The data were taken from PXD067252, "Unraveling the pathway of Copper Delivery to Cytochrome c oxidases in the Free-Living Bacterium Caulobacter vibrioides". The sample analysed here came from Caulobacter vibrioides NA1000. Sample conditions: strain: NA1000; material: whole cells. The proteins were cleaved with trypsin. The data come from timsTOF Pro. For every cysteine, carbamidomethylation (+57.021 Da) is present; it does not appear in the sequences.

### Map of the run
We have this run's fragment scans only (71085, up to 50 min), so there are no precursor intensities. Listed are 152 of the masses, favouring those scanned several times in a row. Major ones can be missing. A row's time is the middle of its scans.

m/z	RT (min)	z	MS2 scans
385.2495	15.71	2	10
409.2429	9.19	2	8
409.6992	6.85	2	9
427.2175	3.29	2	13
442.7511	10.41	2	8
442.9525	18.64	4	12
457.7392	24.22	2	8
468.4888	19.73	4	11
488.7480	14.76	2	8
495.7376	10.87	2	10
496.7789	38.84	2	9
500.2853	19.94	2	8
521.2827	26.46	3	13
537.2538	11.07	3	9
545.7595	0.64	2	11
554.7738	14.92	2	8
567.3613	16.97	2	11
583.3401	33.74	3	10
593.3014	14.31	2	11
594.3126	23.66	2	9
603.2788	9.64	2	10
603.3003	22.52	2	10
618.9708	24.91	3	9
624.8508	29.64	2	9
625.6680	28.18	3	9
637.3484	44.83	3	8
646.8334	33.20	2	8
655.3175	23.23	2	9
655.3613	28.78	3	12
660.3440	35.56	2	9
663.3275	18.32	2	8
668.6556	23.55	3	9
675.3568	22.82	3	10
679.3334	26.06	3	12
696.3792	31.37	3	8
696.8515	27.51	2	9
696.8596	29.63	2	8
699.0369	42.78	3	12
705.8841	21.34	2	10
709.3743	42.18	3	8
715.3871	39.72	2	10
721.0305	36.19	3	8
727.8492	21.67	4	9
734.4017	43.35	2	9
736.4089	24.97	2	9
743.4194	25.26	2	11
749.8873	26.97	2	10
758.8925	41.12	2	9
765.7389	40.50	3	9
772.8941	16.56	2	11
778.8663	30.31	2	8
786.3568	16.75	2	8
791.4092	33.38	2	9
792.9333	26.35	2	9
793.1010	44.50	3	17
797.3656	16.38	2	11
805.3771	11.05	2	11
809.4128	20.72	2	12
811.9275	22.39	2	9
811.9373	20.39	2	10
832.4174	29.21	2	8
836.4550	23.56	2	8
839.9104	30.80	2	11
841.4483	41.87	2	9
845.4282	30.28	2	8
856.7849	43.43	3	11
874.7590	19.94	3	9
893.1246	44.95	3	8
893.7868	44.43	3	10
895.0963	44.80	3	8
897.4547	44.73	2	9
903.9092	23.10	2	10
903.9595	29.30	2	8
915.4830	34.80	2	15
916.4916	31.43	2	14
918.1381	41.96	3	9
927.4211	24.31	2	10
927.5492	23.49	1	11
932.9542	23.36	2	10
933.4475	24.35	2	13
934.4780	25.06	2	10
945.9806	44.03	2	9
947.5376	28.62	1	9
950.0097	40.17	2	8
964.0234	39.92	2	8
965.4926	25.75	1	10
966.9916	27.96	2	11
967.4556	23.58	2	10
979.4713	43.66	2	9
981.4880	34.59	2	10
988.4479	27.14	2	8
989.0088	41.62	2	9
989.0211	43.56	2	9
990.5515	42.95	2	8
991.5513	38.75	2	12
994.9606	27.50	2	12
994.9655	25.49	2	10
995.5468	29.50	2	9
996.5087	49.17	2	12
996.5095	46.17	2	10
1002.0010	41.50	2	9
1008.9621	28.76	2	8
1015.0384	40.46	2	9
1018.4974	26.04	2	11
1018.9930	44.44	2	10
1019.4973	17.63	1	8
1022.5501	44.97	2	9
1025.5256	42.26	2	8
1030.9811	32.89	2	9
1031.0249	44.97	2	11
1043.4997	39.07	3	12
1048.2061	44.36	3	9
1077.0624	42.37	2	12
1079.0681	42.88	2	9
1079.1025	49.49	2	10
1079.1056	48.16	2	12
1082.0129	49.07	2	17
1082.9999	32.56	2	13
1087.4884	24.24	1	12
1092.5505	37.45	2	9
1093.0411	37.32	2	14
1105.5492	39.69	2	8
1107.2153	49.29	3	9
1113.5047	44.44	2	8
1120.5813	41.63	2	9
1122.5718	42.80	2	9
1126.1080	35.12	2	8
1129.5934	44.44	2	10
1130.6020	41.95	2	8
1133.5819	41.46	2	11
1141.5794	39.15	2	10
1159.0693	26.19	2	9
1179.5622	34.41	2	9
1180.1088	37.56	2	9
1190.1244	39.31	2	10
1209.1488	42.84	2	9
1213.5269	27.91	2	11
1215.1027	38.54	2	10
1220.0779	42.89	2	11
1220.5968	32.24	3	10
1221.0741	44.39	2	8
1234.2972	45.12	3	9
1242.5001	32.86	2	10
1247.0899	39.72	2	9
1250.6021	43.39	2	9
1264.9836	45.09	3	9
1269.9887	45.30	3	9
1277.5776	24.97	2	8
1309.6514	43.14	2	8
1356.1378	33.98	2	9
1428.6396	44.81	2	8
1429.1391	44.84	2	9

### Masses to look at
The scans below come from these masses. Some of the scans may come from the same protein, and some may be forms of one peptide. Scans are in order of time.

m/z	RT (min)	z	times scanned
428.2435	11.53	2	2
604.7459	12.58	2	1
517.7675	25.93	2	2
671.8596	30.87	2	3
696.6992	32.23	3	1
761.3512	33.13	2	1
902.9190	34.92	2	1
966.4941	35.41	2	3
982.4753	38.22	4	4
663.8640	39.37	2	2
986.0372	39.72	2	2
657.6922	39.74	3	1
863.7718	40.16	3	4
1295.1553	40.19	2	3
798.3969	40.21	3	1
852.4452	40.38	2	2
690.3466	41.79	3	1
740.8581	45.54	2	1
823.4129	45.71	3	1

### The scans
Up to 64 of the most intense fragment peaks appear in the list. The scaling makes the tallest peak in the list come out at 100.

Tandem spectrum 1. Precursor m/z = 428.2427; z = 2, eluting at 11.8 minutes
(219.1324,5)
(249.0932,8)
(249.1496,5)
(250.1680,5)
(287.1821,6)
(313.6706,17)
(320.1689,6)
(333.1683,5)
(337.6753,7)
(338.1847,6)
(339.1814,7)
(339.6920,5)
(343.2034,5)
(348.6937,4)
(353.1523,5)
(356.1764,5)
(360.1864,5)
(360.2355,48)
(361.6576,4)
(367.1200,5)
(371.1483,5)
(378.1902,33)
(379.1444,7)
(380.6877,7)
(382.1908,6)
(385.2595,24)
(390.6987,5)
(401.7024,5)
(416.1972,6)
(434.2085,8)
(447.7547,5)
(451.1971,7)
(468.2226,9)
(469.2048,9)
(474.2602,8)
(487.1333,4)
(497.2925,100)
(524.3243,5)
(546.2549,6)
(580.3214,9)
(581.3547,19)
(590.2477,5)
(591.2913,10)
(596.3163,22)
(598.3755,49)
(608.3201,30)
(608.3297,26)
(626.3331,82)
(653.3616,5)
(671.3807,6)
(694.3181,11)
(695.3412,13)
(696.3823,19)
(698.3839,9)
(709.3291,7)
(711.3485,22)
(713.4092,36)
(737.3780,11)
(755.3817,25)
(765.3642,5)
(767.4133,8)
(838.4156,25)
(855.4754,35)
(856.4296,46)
Marked peaks: none made
Candidate: unknown

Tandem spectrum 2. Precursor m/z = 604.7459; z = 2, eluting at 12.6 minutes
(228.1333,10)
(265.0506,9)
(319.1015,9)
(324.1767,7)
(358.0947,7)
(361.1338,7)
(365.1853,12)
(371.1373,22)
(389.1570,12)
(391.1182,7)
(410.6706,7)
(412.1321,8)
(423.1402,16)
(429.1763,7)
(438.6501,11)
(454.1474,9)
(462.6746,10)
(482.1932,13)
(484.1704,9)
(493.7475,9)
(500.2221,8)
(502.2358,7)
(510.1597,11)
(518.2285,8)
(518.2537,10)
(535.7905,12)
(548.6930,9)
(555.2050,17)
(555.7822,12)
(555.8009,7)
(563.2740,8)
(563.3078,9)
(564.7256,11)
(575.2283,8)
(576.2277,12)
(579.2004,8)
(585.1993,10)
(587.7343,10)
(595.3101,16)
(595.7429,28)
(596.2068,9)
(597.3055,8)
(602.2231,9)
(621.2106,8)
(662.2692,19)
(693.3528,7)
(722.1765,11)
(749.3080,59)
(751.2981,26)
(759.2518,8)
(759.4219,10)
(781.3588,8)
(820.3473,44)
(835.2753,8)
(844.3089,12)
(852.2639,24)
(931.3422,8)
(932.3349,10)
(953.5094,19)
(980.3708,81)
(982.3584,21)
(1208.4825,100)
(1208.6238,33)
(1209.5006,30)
Marked peaks: y3 (365.1853) | b3-H2O (371.1373) | y7^2 (410.6706) | y4 (502.2358) | precursor-H2O^2 (595.7429) | y5 (662.2692) | y6 (749.3080) | y7 (820.3473) | b7 (844.3089) | b8 (931.3422) | y8 (980.3708) | precursor (1208.4825)
Candidate: EVCASCHSMK (confidence 99%)
Protein: Cytochrome c1 (CCNA_00507, A0A0H3C704)

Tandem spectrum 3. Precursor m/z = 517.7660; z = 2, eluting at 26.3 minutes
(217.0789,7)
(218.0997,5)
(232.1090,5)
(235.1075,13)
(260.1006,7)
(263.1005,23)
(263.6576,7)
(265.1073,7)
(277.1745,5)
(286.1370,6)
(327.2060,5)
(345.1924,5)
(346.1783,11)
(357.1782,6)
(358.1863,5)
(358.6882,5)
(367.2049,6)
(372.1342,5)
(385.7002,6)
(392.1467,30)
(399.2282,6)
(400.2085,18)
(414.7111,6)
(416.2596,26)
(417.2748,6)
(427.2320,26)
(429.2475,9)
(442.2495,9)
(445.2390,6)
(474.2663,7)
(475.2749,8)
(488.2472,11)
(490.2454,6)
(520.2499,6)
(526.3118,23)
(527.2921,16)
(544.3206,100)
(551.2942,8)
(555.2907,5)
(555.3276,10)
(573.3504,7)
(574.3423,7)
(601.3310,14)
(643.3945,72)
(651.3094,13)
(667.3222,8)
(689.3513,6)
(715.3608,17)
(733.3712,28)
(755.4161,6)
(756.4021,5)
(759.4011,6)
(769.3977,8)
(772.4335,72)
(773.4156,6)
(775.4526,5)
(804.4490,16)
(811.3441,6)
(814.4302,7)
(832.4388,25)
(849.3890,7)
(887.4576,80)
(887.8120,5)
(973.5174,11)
Marked peaks: a2 (235.1075) | b2 (263.1005) | int(Q[Deamidated]VQ) (357.1782) | b3 (392.1467) | y3-NH3 (399.2282) | y3 (416.2596) | y4-H2O (526.3118) | y4-NH3 (527.2921) | y4 (544.3206) | y5 (643.3945) | y6-NH3 (755.4161) | y6 (772.4335) | y7 (887.4576)
Candidate: FDQ[Deamidated]VQLQR (confidence 99%)
Protein: Cytochrome c1 (CCNA_00507, A0A0H3C704)

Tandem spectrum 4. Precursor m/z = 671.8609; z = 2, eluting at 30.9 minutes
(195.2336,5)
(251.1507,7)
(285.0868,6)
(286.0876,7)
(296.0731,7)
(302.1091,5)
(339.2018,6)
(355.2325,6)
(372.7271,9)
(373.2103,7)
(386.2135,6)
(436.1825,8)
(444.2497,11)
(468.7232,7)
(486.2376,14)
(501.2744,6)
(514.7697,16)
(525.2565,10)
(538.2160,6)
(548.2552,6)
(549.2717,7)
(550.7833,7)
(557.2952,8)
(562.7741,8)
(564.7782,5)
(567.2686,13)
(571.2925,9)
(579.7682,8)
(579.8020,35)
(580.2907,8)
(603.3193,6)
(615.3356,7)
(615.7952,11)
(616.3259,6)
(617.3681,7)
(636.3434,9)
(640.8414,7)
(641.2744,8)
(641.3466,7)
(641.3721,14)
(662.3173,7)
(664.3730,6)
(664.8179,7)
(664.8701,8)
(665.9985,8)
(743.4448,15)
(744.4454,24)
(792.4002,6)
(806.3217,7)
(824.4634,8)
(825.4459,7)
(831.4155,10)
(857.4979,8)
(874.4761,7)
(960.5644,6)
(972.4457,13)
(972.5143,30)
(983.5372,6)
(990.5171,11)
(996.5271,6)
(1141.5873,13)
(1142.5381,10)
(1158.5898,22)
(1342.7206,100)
Marked peaks: b4 (486.2376) | y9-NH3^2 (571.2925) | y9^2 (579.8020) | y10^2 (636.3434) | y6 (743.4448) | y8 (972.5143) | y9 (1158.5898) | precursor (1342.7206)
Candidate: ALWDNPETLKR (confidence 99%)
Protein: D-xylose 1-dehydrogenase (CCNA_03172, A0A0H3CCJ8)

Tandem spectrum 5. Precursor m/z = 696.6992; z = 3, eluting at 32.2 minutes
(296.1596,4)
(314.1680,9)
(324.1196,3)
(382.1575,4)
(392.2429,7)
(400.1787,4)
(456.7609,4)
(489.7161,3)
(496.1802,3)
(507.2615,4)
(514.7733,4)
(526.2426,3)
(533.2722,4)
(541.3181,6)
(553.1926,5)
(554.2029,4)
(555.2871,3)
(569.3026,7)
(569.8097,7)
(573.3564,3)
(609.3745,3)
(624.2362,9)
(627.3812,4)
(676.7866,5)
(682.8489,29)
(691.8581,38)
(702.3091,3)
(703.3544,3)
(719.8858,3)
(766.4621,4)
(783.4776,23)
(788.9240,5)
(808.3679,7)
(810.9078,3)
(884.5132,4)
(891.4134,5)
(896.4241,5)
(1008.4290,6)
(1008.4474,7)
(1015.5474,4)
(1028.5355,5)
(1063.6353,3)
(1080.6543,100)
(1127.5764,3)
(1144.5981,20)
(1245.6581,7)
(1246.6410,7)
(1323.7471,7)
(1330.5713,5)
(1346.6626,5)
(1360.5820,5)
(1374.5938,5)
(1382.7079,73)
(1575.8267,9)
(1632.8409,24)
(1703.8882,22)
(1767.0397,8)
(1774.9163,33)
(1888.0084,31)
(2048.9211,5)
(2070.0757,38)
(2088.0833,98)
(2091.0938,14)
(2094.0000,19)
Marked peaks: b3-H2O (296.1596) | b3 (314.1680) | y6^2 (392.2429) | int(HDQD) (496.1802) | y4 (573.3564) | int(PLELR) (609.3745) | y12^2 (719.8858) | y6-NH3 (766.4621) | y6 (783.4776) | b10 (1008.4290) | y9-NH3 (1063.6353) | y9 (1080.6543) | y11 (1323.7471) | y13 (1575.8267) | y14 (1632.8409) | y15 (1703.8882) | y16 (1774.9163) | y17 (1888.0084) | precursor (2088.0833)
Candidate: EAIAAGHDQDPSIPLELRR (confidence 99%)
Protein: DUF924 domain-containing protein (CCNA_02206, A0A0H3CA39)

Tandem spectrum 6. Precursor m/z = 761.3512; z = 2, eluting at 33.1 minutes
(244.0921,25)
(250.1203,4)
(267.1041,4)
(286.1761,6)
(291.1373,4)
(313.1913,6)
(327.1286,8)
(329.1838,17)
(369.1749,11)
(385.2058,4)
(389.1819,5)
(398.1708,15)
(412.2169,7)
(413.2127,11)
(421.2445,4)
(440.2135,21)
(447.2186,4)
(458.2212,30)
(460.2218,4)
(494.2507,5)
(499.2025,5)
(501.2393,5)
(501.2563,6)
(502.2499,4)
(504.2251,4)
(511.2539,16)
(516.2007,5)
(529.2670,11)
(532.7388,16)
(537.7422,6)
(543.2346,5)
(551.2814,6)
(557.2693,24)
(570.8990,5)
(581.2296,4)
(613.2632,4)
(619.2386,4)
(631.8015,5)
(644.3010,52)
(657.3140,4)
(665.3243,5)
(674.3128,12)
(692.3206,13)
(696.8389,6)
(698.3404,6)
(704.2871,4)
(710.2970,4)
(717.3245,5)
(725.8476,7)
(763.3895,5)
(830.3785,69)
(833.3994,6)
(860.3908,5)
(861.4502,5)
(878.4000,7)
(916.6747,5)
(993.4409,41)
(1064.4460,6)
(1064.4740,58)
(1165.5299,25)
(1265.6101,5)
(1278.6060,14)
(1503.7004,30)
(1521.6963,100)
Marked peaks: b3 (244.0921) | int(LTA) (286.1761) | y3 (413.2127) | b5-H2O (440.2135) | b5 (458.2212) | b6-H2O (511.2539) | b6 (529.2670) | y9^2 (532.7388) | y5 (557.2693) | y6 (644.3010) | b7-H2O (674.3128) | b7 (692.3206) | y13-NH3^2 (717.3245) | y13^2 (725.8476) | y7 (830.3785) | b8-H2O (860.3908) | b8 (878.4000) | y8 (993.4409) | y9 (1064.4740) | y10 (1165.5299) | y11 (1278.6060) | precursor (1521.6963)
Candidate: AGDLTAYWSGSHEK (confidence 99%)
Protein: Cytochrome c1 (CCNA_00507, A0A0H3C704)

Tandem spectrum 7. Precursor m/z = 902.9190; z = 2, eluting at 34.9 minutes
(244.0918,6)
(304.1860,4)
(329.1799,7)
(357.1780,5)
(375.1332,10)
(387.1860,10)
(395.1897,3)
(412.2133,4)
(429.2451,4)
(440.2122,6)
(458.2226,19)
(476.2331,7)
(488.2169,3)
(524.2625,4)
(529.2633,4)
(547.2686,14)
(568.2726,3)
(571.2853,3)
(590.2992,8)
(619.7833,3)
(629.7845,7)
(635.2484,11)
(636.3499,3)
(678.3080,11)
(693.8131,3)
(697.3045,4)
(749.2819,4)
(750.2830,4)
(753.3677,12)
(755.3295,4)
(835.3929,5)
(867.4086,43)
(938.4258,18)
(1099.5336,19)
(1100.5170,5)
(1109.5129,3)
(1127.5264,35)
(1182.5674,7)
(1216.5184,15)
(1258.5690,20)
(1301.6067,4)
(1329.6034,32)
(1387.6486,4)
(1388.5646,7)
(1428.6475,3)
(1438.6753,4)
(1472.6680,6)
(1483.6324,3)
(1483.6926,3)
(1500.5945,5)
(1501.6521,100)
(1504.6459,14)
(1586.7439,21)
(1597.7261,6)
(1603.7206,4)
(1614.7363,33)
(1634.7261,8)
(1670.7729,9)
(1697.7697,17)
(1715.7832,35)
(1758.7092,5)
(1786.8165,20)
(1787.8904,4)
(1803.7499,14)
Marked peaks: int(AGD) (244.0918) | y3 (304.1860) | int(AGDL) (357.1780) | int(MAGD) (375.1332) | int(GDLT) (387.1860) | y5-H2O (458.2226) | y5 (476.2331) | y6-H2O (529.2633) | y6 (547.2686) | b6 (590.2992) | b11^2 (629.7845) | int(PYMAGD) (635.2484) | y7 (678.3080) | b13^2 (693.8131) | int(PGQHYN) (697.3045) | b7 (753.3677) | b8 (867.4086) | y9 (938.4258) | a10 (1099.5336) | b10-H2O (1109.5129) | b10 (1127.5264) | b11 (1258.5690) | a12 (1301.6067) | b12 (1329.6034) | b14-H2O (1483.6324) | b14 (1501.6521) | a15 (1586.7439) | b15 (1614.7363) | y15 (1634.7261) | b16-H2O (1697.7697) | b16 (1715.7832)
Candidate: IGPGQHYNPYMAGDLTA (confidence 99%)
Protein: Cytochrome c1 (CCNA_00507, A0A0H3C704)

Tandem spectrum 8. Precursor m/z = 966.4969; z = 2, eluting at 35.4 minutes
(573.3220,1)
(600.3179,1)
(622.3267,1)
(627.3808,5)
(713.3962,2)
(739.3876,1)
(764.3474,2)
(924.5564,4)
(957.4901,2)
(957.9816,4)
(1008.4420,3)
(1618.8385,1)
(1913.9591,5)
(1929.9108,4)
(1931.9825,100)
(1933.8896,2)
Against scan 5, the neutral mass is about 156.10 Da lighter. Recurring here: that scan's b10. Moved by the same mass: scan 5's y6 to 627.3808 (y5 here), y9 to 924.5564 (y8 here), y16 to 1618.8385 (y15 here).
Marked peaks: y5 (627.3808) | y8 (924.5564) | precursor-H2O^2 (957.4901) | precursor-NH3^2 (957.9816) | b10 (1008.4420) | y15 (1618.8385) | precursor (1931.9825)
Candidate: EAIAAGHDQDPSIPLELR (confidence 60%)
Protein: DUF924 domain-containing protein (CCNA_02206, A0A0H3CA39), if the peptide is right

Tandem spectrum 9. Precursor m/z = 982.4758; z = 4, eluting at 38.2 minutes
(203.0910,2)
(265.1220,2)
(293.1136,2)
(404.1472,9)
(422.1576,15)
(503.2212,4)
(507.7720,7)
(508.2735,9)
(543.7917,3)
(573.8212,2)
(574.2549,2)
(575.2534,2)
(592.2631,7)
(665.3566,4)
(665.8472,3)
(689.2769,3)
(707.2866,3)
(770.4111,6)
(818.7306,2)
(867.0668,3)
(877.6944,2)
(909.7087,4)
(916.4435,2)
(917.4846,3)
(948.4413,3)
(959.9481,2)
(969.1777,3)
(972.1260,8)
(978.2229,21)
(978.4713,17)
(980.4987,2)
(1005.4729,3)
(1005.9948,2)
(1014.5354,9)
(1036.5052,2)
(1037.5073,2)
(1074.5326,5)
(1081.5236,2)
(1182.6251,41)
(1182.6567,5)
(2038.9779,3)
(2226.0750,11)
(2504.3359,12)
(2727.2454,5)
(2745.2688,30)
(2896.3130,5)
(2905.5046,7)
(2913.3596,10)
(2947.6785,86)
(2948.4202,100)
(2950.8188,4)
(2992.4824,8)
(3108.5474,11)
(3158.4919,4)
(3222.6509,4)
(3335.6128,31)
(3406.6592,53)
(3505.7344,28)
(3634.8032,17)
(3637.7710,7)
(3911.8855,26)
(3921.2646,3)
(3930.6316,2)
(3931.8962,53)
Marked peaks: a2 (265.1220) | b2 (293.1136) | b3-H2O (404.1472) | b3 (422.1576) | b4-H2O (503.2212) | y9^2 (507.7720) | b5-H2O (574.2549) | b5 (592.2631) | y12^2 (665.3566) | b6-H2O (689.2769) | b6 (707.2866) | y7 (770.4111) | y8 (917.4846) | b17^2 (959.9481) | precursor-NH3^4 (978.2229) | precursor-NH3^4 iso1 (978.4713) | y9 (1014.5354) | y29^3 (1036.5052) | y20-NH3^2 (1074.5326) | y11 (1182.6251) | b25-H2O (2727.2454) | b25 (2745.2688) | b27-NH3 (2896.3130) | y27 (2905.5046) | b27 (2913.3596) | y28 (2992.4824) | y31 (3335.6128) | y32 (3406.6592) | y33 (3505.7344) | y34 (3634.8032)
Candidate: EYEVADIDSETGDPIKRPATSADHFPAPFPNEIAAR (confidence 90%)
Protein: Cytochrome c1 (CCNA_00507, A0A0H3C704)

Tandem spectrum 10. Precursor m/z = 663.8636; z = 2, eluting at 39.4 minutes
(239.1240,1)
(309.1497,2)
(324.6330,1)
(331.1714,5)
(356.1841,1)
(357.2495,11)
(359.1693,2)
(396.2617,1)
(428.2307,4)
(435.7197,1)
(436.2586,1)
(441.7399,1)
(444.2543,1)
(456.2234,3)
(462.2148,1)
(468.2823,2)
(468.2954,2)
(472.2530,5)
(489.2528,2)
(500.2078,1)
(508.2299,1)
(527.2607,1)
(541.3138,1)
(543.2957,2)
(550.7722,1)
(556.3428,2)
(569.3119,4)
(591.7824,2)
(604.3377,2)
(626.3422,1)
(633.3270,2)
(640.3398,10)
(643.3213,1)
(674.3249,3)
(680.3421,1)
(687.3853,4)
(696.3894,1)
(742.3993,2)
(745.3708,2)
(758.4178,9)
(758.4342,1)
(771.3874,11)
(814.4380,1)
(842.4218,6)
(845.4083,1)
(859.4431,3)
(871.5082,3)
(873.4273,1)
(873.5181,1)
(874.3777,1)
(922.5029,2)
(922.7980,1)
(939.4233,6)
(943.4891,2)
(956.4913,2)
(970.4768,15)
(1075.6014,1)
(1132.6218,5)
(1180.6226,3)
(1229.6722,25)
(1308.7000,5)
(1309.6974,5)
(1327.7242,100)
Marked peaks: b4 (309.1497) | y3 (357.2495) | int(PGGF) (359.1693) | a5 (428.2307) | y8^2 (436.2586) | b5 (456.2234) | y4-NH3 (468.2823) | int(PGGFI) (472.2530) | a6 (541.3138) | int(PGGFIA) (543.2957) | y5 (556.3428) | b6 (569.3119) | b7 (640.3398) | y6 (687.3853) | y7 (758.4178) | b8 (771.3874) | b9 (842.4218) | y8 (871.5082) | b10 (970.4768) | y10 (1075.6014) | y11 (1132.6218) | b12 (1180.6226) | y12 (1229.6722)
Candidate: PPGGFIAMAQPLK (confidence 99%)
Protein: Cytochrome c1 (CCNA_00507, A0A0H3C704)

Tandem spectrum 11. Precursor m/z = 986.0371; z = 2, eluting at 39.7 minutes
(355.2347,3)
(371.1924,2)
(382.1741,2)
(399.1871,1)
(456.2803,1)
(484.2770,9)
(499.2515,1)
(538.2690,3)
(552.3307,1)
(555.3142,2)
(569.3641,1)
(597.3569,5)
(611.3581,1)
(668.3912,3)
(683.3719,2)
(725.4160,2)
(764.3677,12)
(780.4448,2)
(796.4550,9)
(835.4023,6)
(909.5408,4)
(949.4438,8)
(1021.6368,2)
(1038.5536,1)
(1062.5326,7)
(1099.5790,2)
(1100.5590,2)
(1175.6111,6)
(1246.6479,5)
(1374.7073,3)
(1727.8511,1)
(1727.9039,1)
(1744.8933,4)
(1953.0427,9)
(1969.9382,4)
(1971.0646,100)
Marked peaks: b3 (355.2347) | int(IQE) (371.1924) | y3 (382.1741) | a4 (456.2803) | b4 (484.2770) | int(QEIQ) (499.2515) | y4 (538.2690) | a5 (569.3641) | b5 (597.3569) | b6 (725.4160) | y6 (764.3677) | b7 (796.4550) | y7 (835.4023) | b8 (909.5408) | y8 (949.4438) | y9 (1062.5326) | y10 (1175.6111) | y11 (1246.6479) | y12 (1374.7073) | y15-NH3 (1727.8511) | y15 (1744.8933) | precursor (1971.0646)
Candidate: LIQEIQAIINAPERPEH (confidence 99%)
Protein: Uncharacterized protein (CCNA_00020, A0A0H3C3L3)

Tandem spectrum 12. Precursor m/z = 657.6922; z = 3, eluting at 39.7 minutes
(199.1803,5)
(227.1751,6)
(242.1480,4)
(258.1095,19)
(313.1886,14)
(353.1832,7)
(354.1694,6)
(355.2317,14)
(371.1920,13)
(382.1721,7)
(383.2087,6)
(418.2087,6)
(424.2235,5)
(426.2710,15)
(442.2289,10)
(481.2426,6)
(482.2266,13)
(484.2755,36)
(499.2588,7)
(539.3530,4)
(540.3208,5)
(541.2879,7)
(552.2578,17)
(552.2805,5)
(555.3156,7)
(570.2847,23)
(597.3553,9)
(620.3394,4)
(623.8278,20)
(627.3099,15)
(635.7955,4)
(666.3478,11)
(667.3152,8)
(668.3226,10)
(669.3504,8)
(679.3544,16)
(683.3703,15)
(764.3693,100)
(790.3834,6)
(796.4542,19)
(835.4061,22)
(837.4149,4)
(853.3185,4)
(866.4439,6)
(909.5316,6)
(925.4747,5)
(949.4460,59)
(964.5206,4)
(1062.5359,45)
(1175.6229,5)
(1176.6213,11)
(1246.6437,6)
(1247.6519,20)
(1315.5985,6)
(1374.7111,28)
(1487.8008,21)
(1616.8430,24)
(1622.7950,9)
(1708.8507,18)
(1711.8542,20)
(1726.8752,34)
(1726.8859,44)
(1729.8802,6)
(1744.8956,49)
Same neutral mass as scan 11, at another charge and at about the same time. Recurring here: scan 11's y6, y7, y8, y9, y10, y11, y12 and y15.
Marked peaks: a2 (199.1803) | b2 (227.1751) | int(IQ) (242.1480) | int(QE) (258.1095) | int(IQA) (313.1886) | int(IQE-H2O) (353.1832) | b3 (355.2317) | int(IQE) (371.1920) | y3 (382.1721) | y7^2 (418.2087) | int(IQAI) (426.2710) | int(EIQA) (442.2289) | b4 (484.2755) | b5 (597.3553) | y11^2 (623.8278) | y5 (667.3152) | y12-NH3^2 (679.3544) | y6 (764.3693) | b7 (796.4542) | y7 (835.4061) | b8 (909.5316) | y8 (949.4460) | y9 (1062.5359) | y10 (1175.6229) | y11 (1246.6437) | y12 (1374.7111) | y13 (1487.8008) | y14 (1616.8430) | y15-H2O (1726.8859) | y15 (1744.8956)
Candidate: LIQEIQAIINAPERPEH (confidence 99%)
Protein: Uncharacterized protein (CCNA_00020, A0A0H3C3L3)

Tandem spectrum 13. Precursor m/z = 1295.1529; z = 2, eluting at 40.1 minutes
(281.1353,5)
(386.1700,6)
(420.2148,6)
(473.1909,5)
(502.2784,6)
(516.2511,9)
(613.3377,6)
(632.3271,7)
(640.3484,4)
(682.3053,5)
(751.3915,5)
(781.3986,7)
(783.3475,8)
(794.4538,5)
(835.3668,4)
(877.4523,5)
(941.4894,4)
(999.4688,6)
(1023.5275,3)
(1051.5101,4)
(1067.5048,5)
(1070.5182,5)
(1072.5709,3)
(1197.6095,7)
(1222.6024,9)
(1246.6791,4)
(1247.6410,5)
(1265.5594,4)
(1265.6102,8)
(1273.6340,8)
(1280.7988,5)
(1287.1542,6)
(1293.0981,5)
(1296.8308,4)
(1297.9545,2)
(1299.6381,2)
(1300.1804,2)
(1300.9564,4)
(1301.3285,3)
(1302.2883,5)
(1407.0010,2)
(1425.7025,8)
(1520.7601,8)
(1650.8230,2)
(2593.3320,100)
Marked peaks: y4 (420.2148) | y6 (682.3053) | b16-H2O^2 (781.3986) | y7 (783.3475) | b10 (941.4894) | y10 (1067.5048) | y14 (1520.7601)
Candidate: VPPGGFIAMAQPLKDGQVTFDDGTK (confidence 90%)
Protein: Cytochrome c1 (CCNA_00507, A0A0H3C704)

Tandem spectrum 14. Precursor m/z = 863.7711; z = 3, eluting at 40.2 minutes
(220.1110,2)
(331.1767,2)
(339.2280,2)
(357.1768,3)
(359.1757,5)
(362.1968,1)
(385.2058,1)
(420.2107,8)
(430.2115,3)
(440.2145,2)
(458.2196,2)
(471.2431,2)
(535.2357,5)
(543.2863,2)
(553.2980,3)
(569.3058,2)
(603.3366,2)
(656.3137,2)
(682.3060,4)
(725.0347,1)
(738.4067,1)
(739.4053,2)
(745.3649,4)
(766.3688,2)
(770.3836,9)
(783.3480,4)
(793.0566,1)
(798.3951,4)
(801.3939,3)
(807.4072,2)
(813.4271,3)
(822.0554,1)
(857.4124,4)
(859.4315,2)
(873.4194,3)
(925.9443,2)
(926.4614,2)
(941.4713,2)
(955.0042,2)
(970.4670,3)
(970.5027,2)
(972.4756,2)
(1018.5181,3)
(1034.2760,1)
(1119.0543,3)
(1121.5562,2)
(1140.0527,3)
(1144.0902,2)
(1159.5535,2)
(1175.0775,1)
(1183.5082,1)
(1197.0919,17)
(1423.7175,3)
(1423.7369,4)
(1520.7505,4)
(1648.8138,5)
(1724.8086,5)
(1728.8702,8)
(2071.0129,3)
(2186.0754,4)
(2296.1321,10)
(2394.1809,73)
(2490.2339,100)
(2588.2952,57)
The same neutral mass as scan 13, at another charge and at about the same time. Shared peaks include scan 13's y4, y6, y7 and y14.
Marked peaks: y4 (420.2107) | y5 (535.2357) | int(PPGGFI) (569.3058) | y6 (682.3060) | b8 (739.4053) | y7 (783.3480) | y23^3 (798.3951) | y17^2 (925.9443) | y22-NH3^2 (1140.0527) | y23^2 (1197.0919) | y13 (1423.7175) | y14 (1520.7505) | y15 (1648.8138) | y22 (2296.1321) | y24 (2490.2339)
Candidate: VPPGGFIAMAQPLKDGQVTFDDGTK (confidence 90%)
Protein: Cytochrome c1 (CCNA_00507, A0A0H3C704)

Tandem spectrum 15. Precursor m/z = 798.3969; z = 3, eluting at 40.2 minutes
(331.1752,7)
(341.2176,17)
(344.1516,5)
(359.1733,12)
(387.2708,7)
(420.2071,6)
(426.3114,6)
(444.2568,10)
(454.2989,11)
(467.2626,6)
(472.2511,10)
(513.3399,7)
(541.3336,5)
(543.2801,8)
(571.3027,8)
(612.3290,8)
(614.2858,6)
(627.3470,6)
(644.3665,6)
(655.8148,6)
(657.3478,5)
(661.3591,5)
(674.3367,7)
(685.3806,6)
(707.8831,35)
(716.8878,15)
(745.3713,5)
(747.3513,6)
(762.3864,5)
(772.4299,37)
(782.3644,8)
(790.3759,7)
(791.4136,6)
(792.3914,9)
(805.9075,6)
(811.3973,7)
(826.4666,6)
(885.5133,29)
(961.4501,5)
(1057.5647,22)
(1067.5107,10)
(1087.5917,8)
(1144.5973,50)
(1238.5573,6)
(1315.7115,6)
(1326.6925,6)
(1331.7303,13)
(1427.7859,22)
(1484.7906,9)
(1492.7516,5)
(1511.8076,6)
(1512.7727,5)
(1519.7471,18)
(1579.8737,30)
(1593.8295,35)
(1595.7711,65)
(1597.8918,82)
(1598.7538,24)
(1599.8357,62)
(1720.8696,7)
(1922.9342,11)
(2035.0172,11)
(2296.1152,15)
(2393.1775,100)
Relative to scan 13, the neutral mass is about 196.12 Da lighter. The peaks in common include that scan's y4 and y10. Shifted by that mass: scan 13's b10 to 745.3713 (b8 here).
Marked peaks: a4 (331.1752) | b4 (359.1733) | y4 (420.2071) | b5 (472.2511) | y12^2 (655.8148) | b7 (674.3367) | b8 (745.3713) | precursor-H2O^3 (792.3914) | b16^2 (805.9075) | y10 (1067.5107) | b13 (1326.6925) | b16-NH3 (1593.8295) | y19 (2035.0172) | y22 (2296.1152) | precursor (2393.1775)
Candidate: PGGFIAMAQPLKDGQVTFDDGTK (confidence 65%)
Protein: Cytochrome c1 (CCNA_00507, A0A0H3C704), if the peptide is right

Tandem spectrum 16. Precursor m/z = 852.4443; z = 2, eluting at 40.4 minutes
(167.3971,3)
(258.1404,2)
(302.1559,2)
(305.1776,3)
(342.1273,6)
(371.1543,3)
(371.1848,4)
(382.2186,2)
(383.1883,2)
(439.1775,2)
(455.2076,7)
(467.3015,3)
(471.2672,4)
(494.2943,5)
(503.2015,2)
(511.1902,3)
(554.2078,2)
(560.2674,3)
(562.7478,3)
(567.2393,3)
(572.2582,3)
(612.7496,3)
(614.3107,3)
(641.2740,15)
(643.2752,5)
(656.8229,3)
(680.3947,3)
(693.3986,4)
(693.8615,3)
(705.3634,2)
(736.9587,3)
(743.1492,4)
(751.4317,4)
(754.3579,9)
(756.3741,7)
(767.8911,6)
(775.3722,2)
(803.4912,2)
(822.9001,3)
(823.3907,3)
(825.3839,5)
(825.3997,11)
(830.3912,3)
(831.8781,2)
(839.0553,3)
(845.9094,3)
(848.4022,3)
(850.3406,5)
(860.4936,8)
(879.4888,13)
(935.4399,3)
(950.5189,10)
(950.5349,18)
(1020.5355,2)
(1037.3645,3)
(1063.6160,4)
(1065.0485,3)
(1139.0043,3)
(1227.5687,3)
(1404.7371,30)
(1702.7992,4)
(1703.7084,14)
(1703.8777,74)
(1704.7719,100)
Marked peaks: y3 (305.1776) | int(EPD) (342.1273) | b6 (641.2740) | y6 (680.3947) | y14-H2O^2 (693.8615) | y7 (751.4317) | b7 (754.3579) | b8 (825.3997) | y9 (879.4888) | b10-H2O (935.4399) | y10 (950.5349) | y11 (1063.6160) | y14 (1404.7371) | precursor (1703.8777)
Candidate: IGEPDEIAGAAVYLASK (confidence 90%)
Protein: D-xylose 1-dehydrogenase (CCNA_03172, A0A0H3CCJ8)

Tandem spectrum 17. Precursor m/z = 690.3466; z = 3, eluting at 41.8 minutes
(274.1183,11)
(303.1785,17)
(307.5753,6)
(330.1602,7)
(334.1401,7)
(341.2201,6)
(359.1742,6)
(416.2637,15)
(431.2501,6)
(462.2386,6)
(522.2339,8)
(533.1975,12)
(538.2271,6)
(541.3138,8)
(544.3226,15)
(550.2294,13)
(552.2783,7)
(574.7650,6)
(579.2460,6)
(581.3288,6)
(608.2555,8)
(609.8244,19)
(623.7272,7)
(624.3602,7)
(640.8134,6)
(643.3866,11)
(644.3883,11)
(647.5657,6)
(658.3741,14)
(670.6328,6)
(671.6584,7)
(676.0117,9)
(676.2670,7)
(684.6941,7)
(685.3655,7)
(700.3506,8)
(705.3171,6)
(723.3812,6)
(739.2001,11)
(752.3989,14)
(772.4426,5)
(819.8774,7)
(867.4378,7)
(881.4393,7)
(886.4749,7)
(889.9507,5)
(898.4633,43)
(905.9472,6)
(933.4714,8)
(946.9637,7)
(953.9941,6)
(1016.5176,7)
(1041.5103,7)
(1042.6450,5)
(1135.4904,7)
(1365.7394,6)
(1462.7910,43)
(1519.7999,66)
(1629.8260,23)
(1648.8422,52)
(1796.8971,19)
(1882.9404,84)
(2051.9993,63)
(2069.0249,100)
Compared with scan 3, this peptide measures about 1034.50 Da heavier. Recurring here: scan 3's y3, y4 and y5.
Marked peaks: b2 (274.1183) | y2 (303.1785) | int(FEG) (334.1401) | int(VQL) (341.2201) | int(GPFG) (359.1742) | y3 (416.2637) | a4 (522.2339) | y4 (544.3226) | b4 (550.2294) | y9^2 (581.3288) | y10^2 (609.8244) | y5 (643.3866) | b12-NH3^2 (705.3171) | y12-NH3^2 (723.3812) | y7 (886.4749) | y15-NH3^2 (889.9507) | y15^2 (898.4633) | y16-NH3^2 (933.4714) | y8-NH3 (1016.5176) | y11 (1365.7394) | y12 (1462.7910) | y13 (1519.7999) | y14 (1648.8422) | y16 (1882.9404) | precursor (2069.0249)
Candidate: WSFEGPFGKFDQVQLQR (confidence 99%)
Protein: Cytochrome c1 (CCNA_00507, A0A0H3C704)

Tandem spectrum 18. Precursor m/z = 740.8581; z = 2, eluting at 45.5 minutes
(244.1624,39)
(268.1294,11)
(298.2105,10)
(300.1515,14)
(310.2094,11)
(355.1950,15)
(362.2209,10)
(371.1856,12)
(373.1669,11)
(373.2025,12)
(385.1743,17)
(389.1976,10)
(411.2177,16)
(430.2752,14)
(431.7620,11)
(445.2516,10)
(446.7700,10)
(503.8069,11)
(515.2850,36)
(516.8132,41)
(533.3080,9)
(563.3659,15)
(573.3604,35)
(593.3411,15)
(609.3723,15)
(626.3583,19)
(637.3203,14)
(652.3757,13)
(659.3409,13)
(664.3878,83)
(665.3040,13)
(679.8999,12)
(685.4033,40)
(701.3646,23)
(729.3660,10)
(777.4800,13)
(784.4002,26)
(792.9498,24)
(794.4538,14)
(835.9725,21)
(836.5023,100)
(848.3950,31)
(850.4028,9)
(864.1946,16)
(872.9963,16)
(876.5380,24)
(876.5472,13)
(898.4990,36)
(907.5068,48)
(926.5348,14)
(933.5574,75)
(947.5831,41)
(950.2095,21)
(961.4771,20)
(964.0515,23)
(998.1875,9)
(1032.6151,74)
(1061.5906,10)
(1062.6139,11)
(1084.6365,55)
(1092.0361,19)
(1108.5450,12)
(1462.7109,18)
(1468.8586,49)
Marked peaks: y2 (244.1624) | y3-H2O (355.1950) | b4 (373.1669) | y3 (373.2025) | y5 (515.2850) | y6 (701.3646) | y7-CH4SO (784.4002) | y7 (848.3950) | y8 (961.4771) | y9 (1108.5450)
Candidate: DVSAFLM[Oxidation]WAAEPK (confidence 90%)
Protein: Cytochrome c1 (CCNA_00507, A0A0H3C704)
Further peaks fit a co-eluting peptide: LADAVRPLPVLAASDVTLAHAVIPHALAR/4 at m/z 740.18, with b3 (300.1515) | y4 (430.2752) | b6 (626.3583) | y6 (664.3878) | y8 (876.5380) | b10 (1032.6151) | y10 (1084.6365)

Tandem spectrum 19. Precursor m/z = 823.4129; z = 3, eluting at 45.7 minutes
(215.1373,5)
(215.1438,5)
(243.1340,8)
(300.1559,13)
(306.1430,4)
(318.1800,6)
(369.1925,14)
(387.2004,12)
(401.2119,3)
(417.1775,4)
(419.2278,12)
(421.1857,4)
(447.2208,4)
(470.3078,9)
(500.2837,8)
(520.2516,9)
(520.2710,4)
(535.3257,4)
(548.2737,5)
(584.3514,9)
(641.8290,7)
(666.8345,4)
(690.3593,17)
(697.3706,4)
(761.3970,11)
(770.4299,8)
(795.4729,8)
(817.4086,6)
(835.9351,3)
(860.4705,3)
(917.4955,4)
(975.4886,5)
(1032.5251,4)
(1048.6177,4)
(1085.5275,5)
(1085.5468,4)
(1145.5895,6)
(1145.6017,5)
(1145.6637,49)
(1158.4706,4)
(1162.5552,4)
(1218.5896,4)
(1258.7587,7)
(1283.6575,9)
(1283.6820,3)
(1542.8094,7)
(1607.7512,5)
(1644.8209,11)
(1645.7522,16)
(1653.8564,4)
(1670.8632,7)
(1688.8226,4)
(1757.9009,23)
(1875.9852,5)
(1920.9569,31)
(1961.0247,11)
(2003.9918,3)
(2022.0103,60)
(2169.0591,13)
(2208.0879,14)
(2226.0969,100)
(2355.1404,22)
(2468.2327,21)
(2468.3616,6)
Marked peaks: a2 (215.1373) | b2 (243.1340) | b3 (300.1559) | int(GFT) (306.1430) | a4 (419.2278) | y3 (421.1857) | b4 (447.2208) | y4 (520.2516) | b5 (548.2737) | y12^2 (641.8290) | y6 (690.3593) | y7 (761.3970) | precursor-H2O^3 (817.4086) | y15^2 (835.9351) | y8 (860.4705) | y9 (975.4886) | y11 (1145.6017) | y14 (1542.8094) | y15-NH3 (1653.8564) | y15 (1670.8632) | y16 (1757.9009) | y17 (1920.9569) | y18-H2O (2003.9918) | y18 (2022.0103) | y19 (2169.0591) | y20-H2O (2208.0879) | y20 (2226.0969) | y21 (2355.1404) | precursor (2468.2327)
Candidate: LEGFTYSQFIHGLDVAGIVMDR (confidence 99%)
Protein: Large ribosomal subunit protein bL20 (rplT, B8H308)

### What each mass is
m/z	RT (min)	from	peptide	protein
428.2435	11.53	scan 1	no label	-
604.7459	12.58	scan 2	EVCASCHSMK	Cytochrome c1 (A0A0H3C704)
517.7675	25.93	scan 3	FDQ[Deamidated]VQLQR	Cytochrome c1 (A0A0H3C704)
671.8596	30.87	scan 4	ALWDNPETLKR	D-xylose 1-dehydrogenase (A0A0H3CCJ8)
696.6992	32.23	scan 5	EAIAAGHDQDPSIPLELRR	DUF924 domain-containing protein (A0A0H3CA39)
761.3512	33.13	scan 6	AGDLTAYWSGSHEK	Cytochrome c1 (A0A0H3C704)
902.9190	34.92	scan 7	IGPGQHYNPYMAGDLTA	Cytochrome c1 (A0A0H3C704)
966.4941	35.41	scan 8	EAIAAGHDQDPSIPLELR (uncertain)	DUF924 domain-containing protein (A0A0H3CA39), if the peptide is right
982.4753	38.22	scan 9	EYEVADIDSETGDPIKRPATSADHFPAPFPNEIAAR	Cytochrome c1 (A0A0H3C704)
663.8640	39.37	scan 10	PPGGFIAMAQPLK	Cytochrome c1 (A0A0H3C704)
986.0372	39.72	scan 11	LIQEIQAIINAPERPEH	Uncharacterized protein (A0A0H3C3L3)
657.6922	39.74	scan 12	LIQEIQAIINAPERPEH	Uncharacterized protein (A0A0H3C3L3)
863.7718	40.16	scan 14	VPPGGFIAMAQPLKDGQVTFDDGTK	Cytochrome c1 (A0A0H3C704)
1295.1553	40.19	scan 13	VPPGGFIAMAQPLKDGQVTFDDGTK	Cytochrome c1 (A0A0H3C704)
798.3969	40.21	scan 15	PGGFIAMAQPLKDGQVTFDDGTK (uncertain)	Cytochrome c1 (A0A0H3C704), if the peptide is right
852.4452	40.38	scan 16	IGEPDEIAGAAVYLASK	D-xylose 1-dehydrogenase (A0A0H3CCJ8)
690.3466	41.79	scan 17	WSFEGPFGKFDQVQLQR	Cytochrome c1 (A0A0H3C704)
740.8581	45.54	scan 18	DVSAFLM[Oxidation]WAAEPK	Cytochrome c1 (A0A0H3C704)
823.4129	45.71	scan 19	LEGFTYSQFIHGLDVAGIVMDR	rplT

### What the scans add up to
- Scans 2, 3, 6, 7, 9, 10, 13, 14, 17 and 18: 9 peptides of Cytochrome c1 (CCNA_00507, A0A0H3C704). These scans cover residues 34-50, 57-66, 100-135, 176-225 and 234-246 of its 281 residues. Scan 15 may belong here too.
- Scans 4 and 16: 2 peptides of D-xylose 1-dehydrogenase (CCNA_03172, A0A0H3CCJ8). These scans cover residues 200-210 and 220-236 of its 254 residues.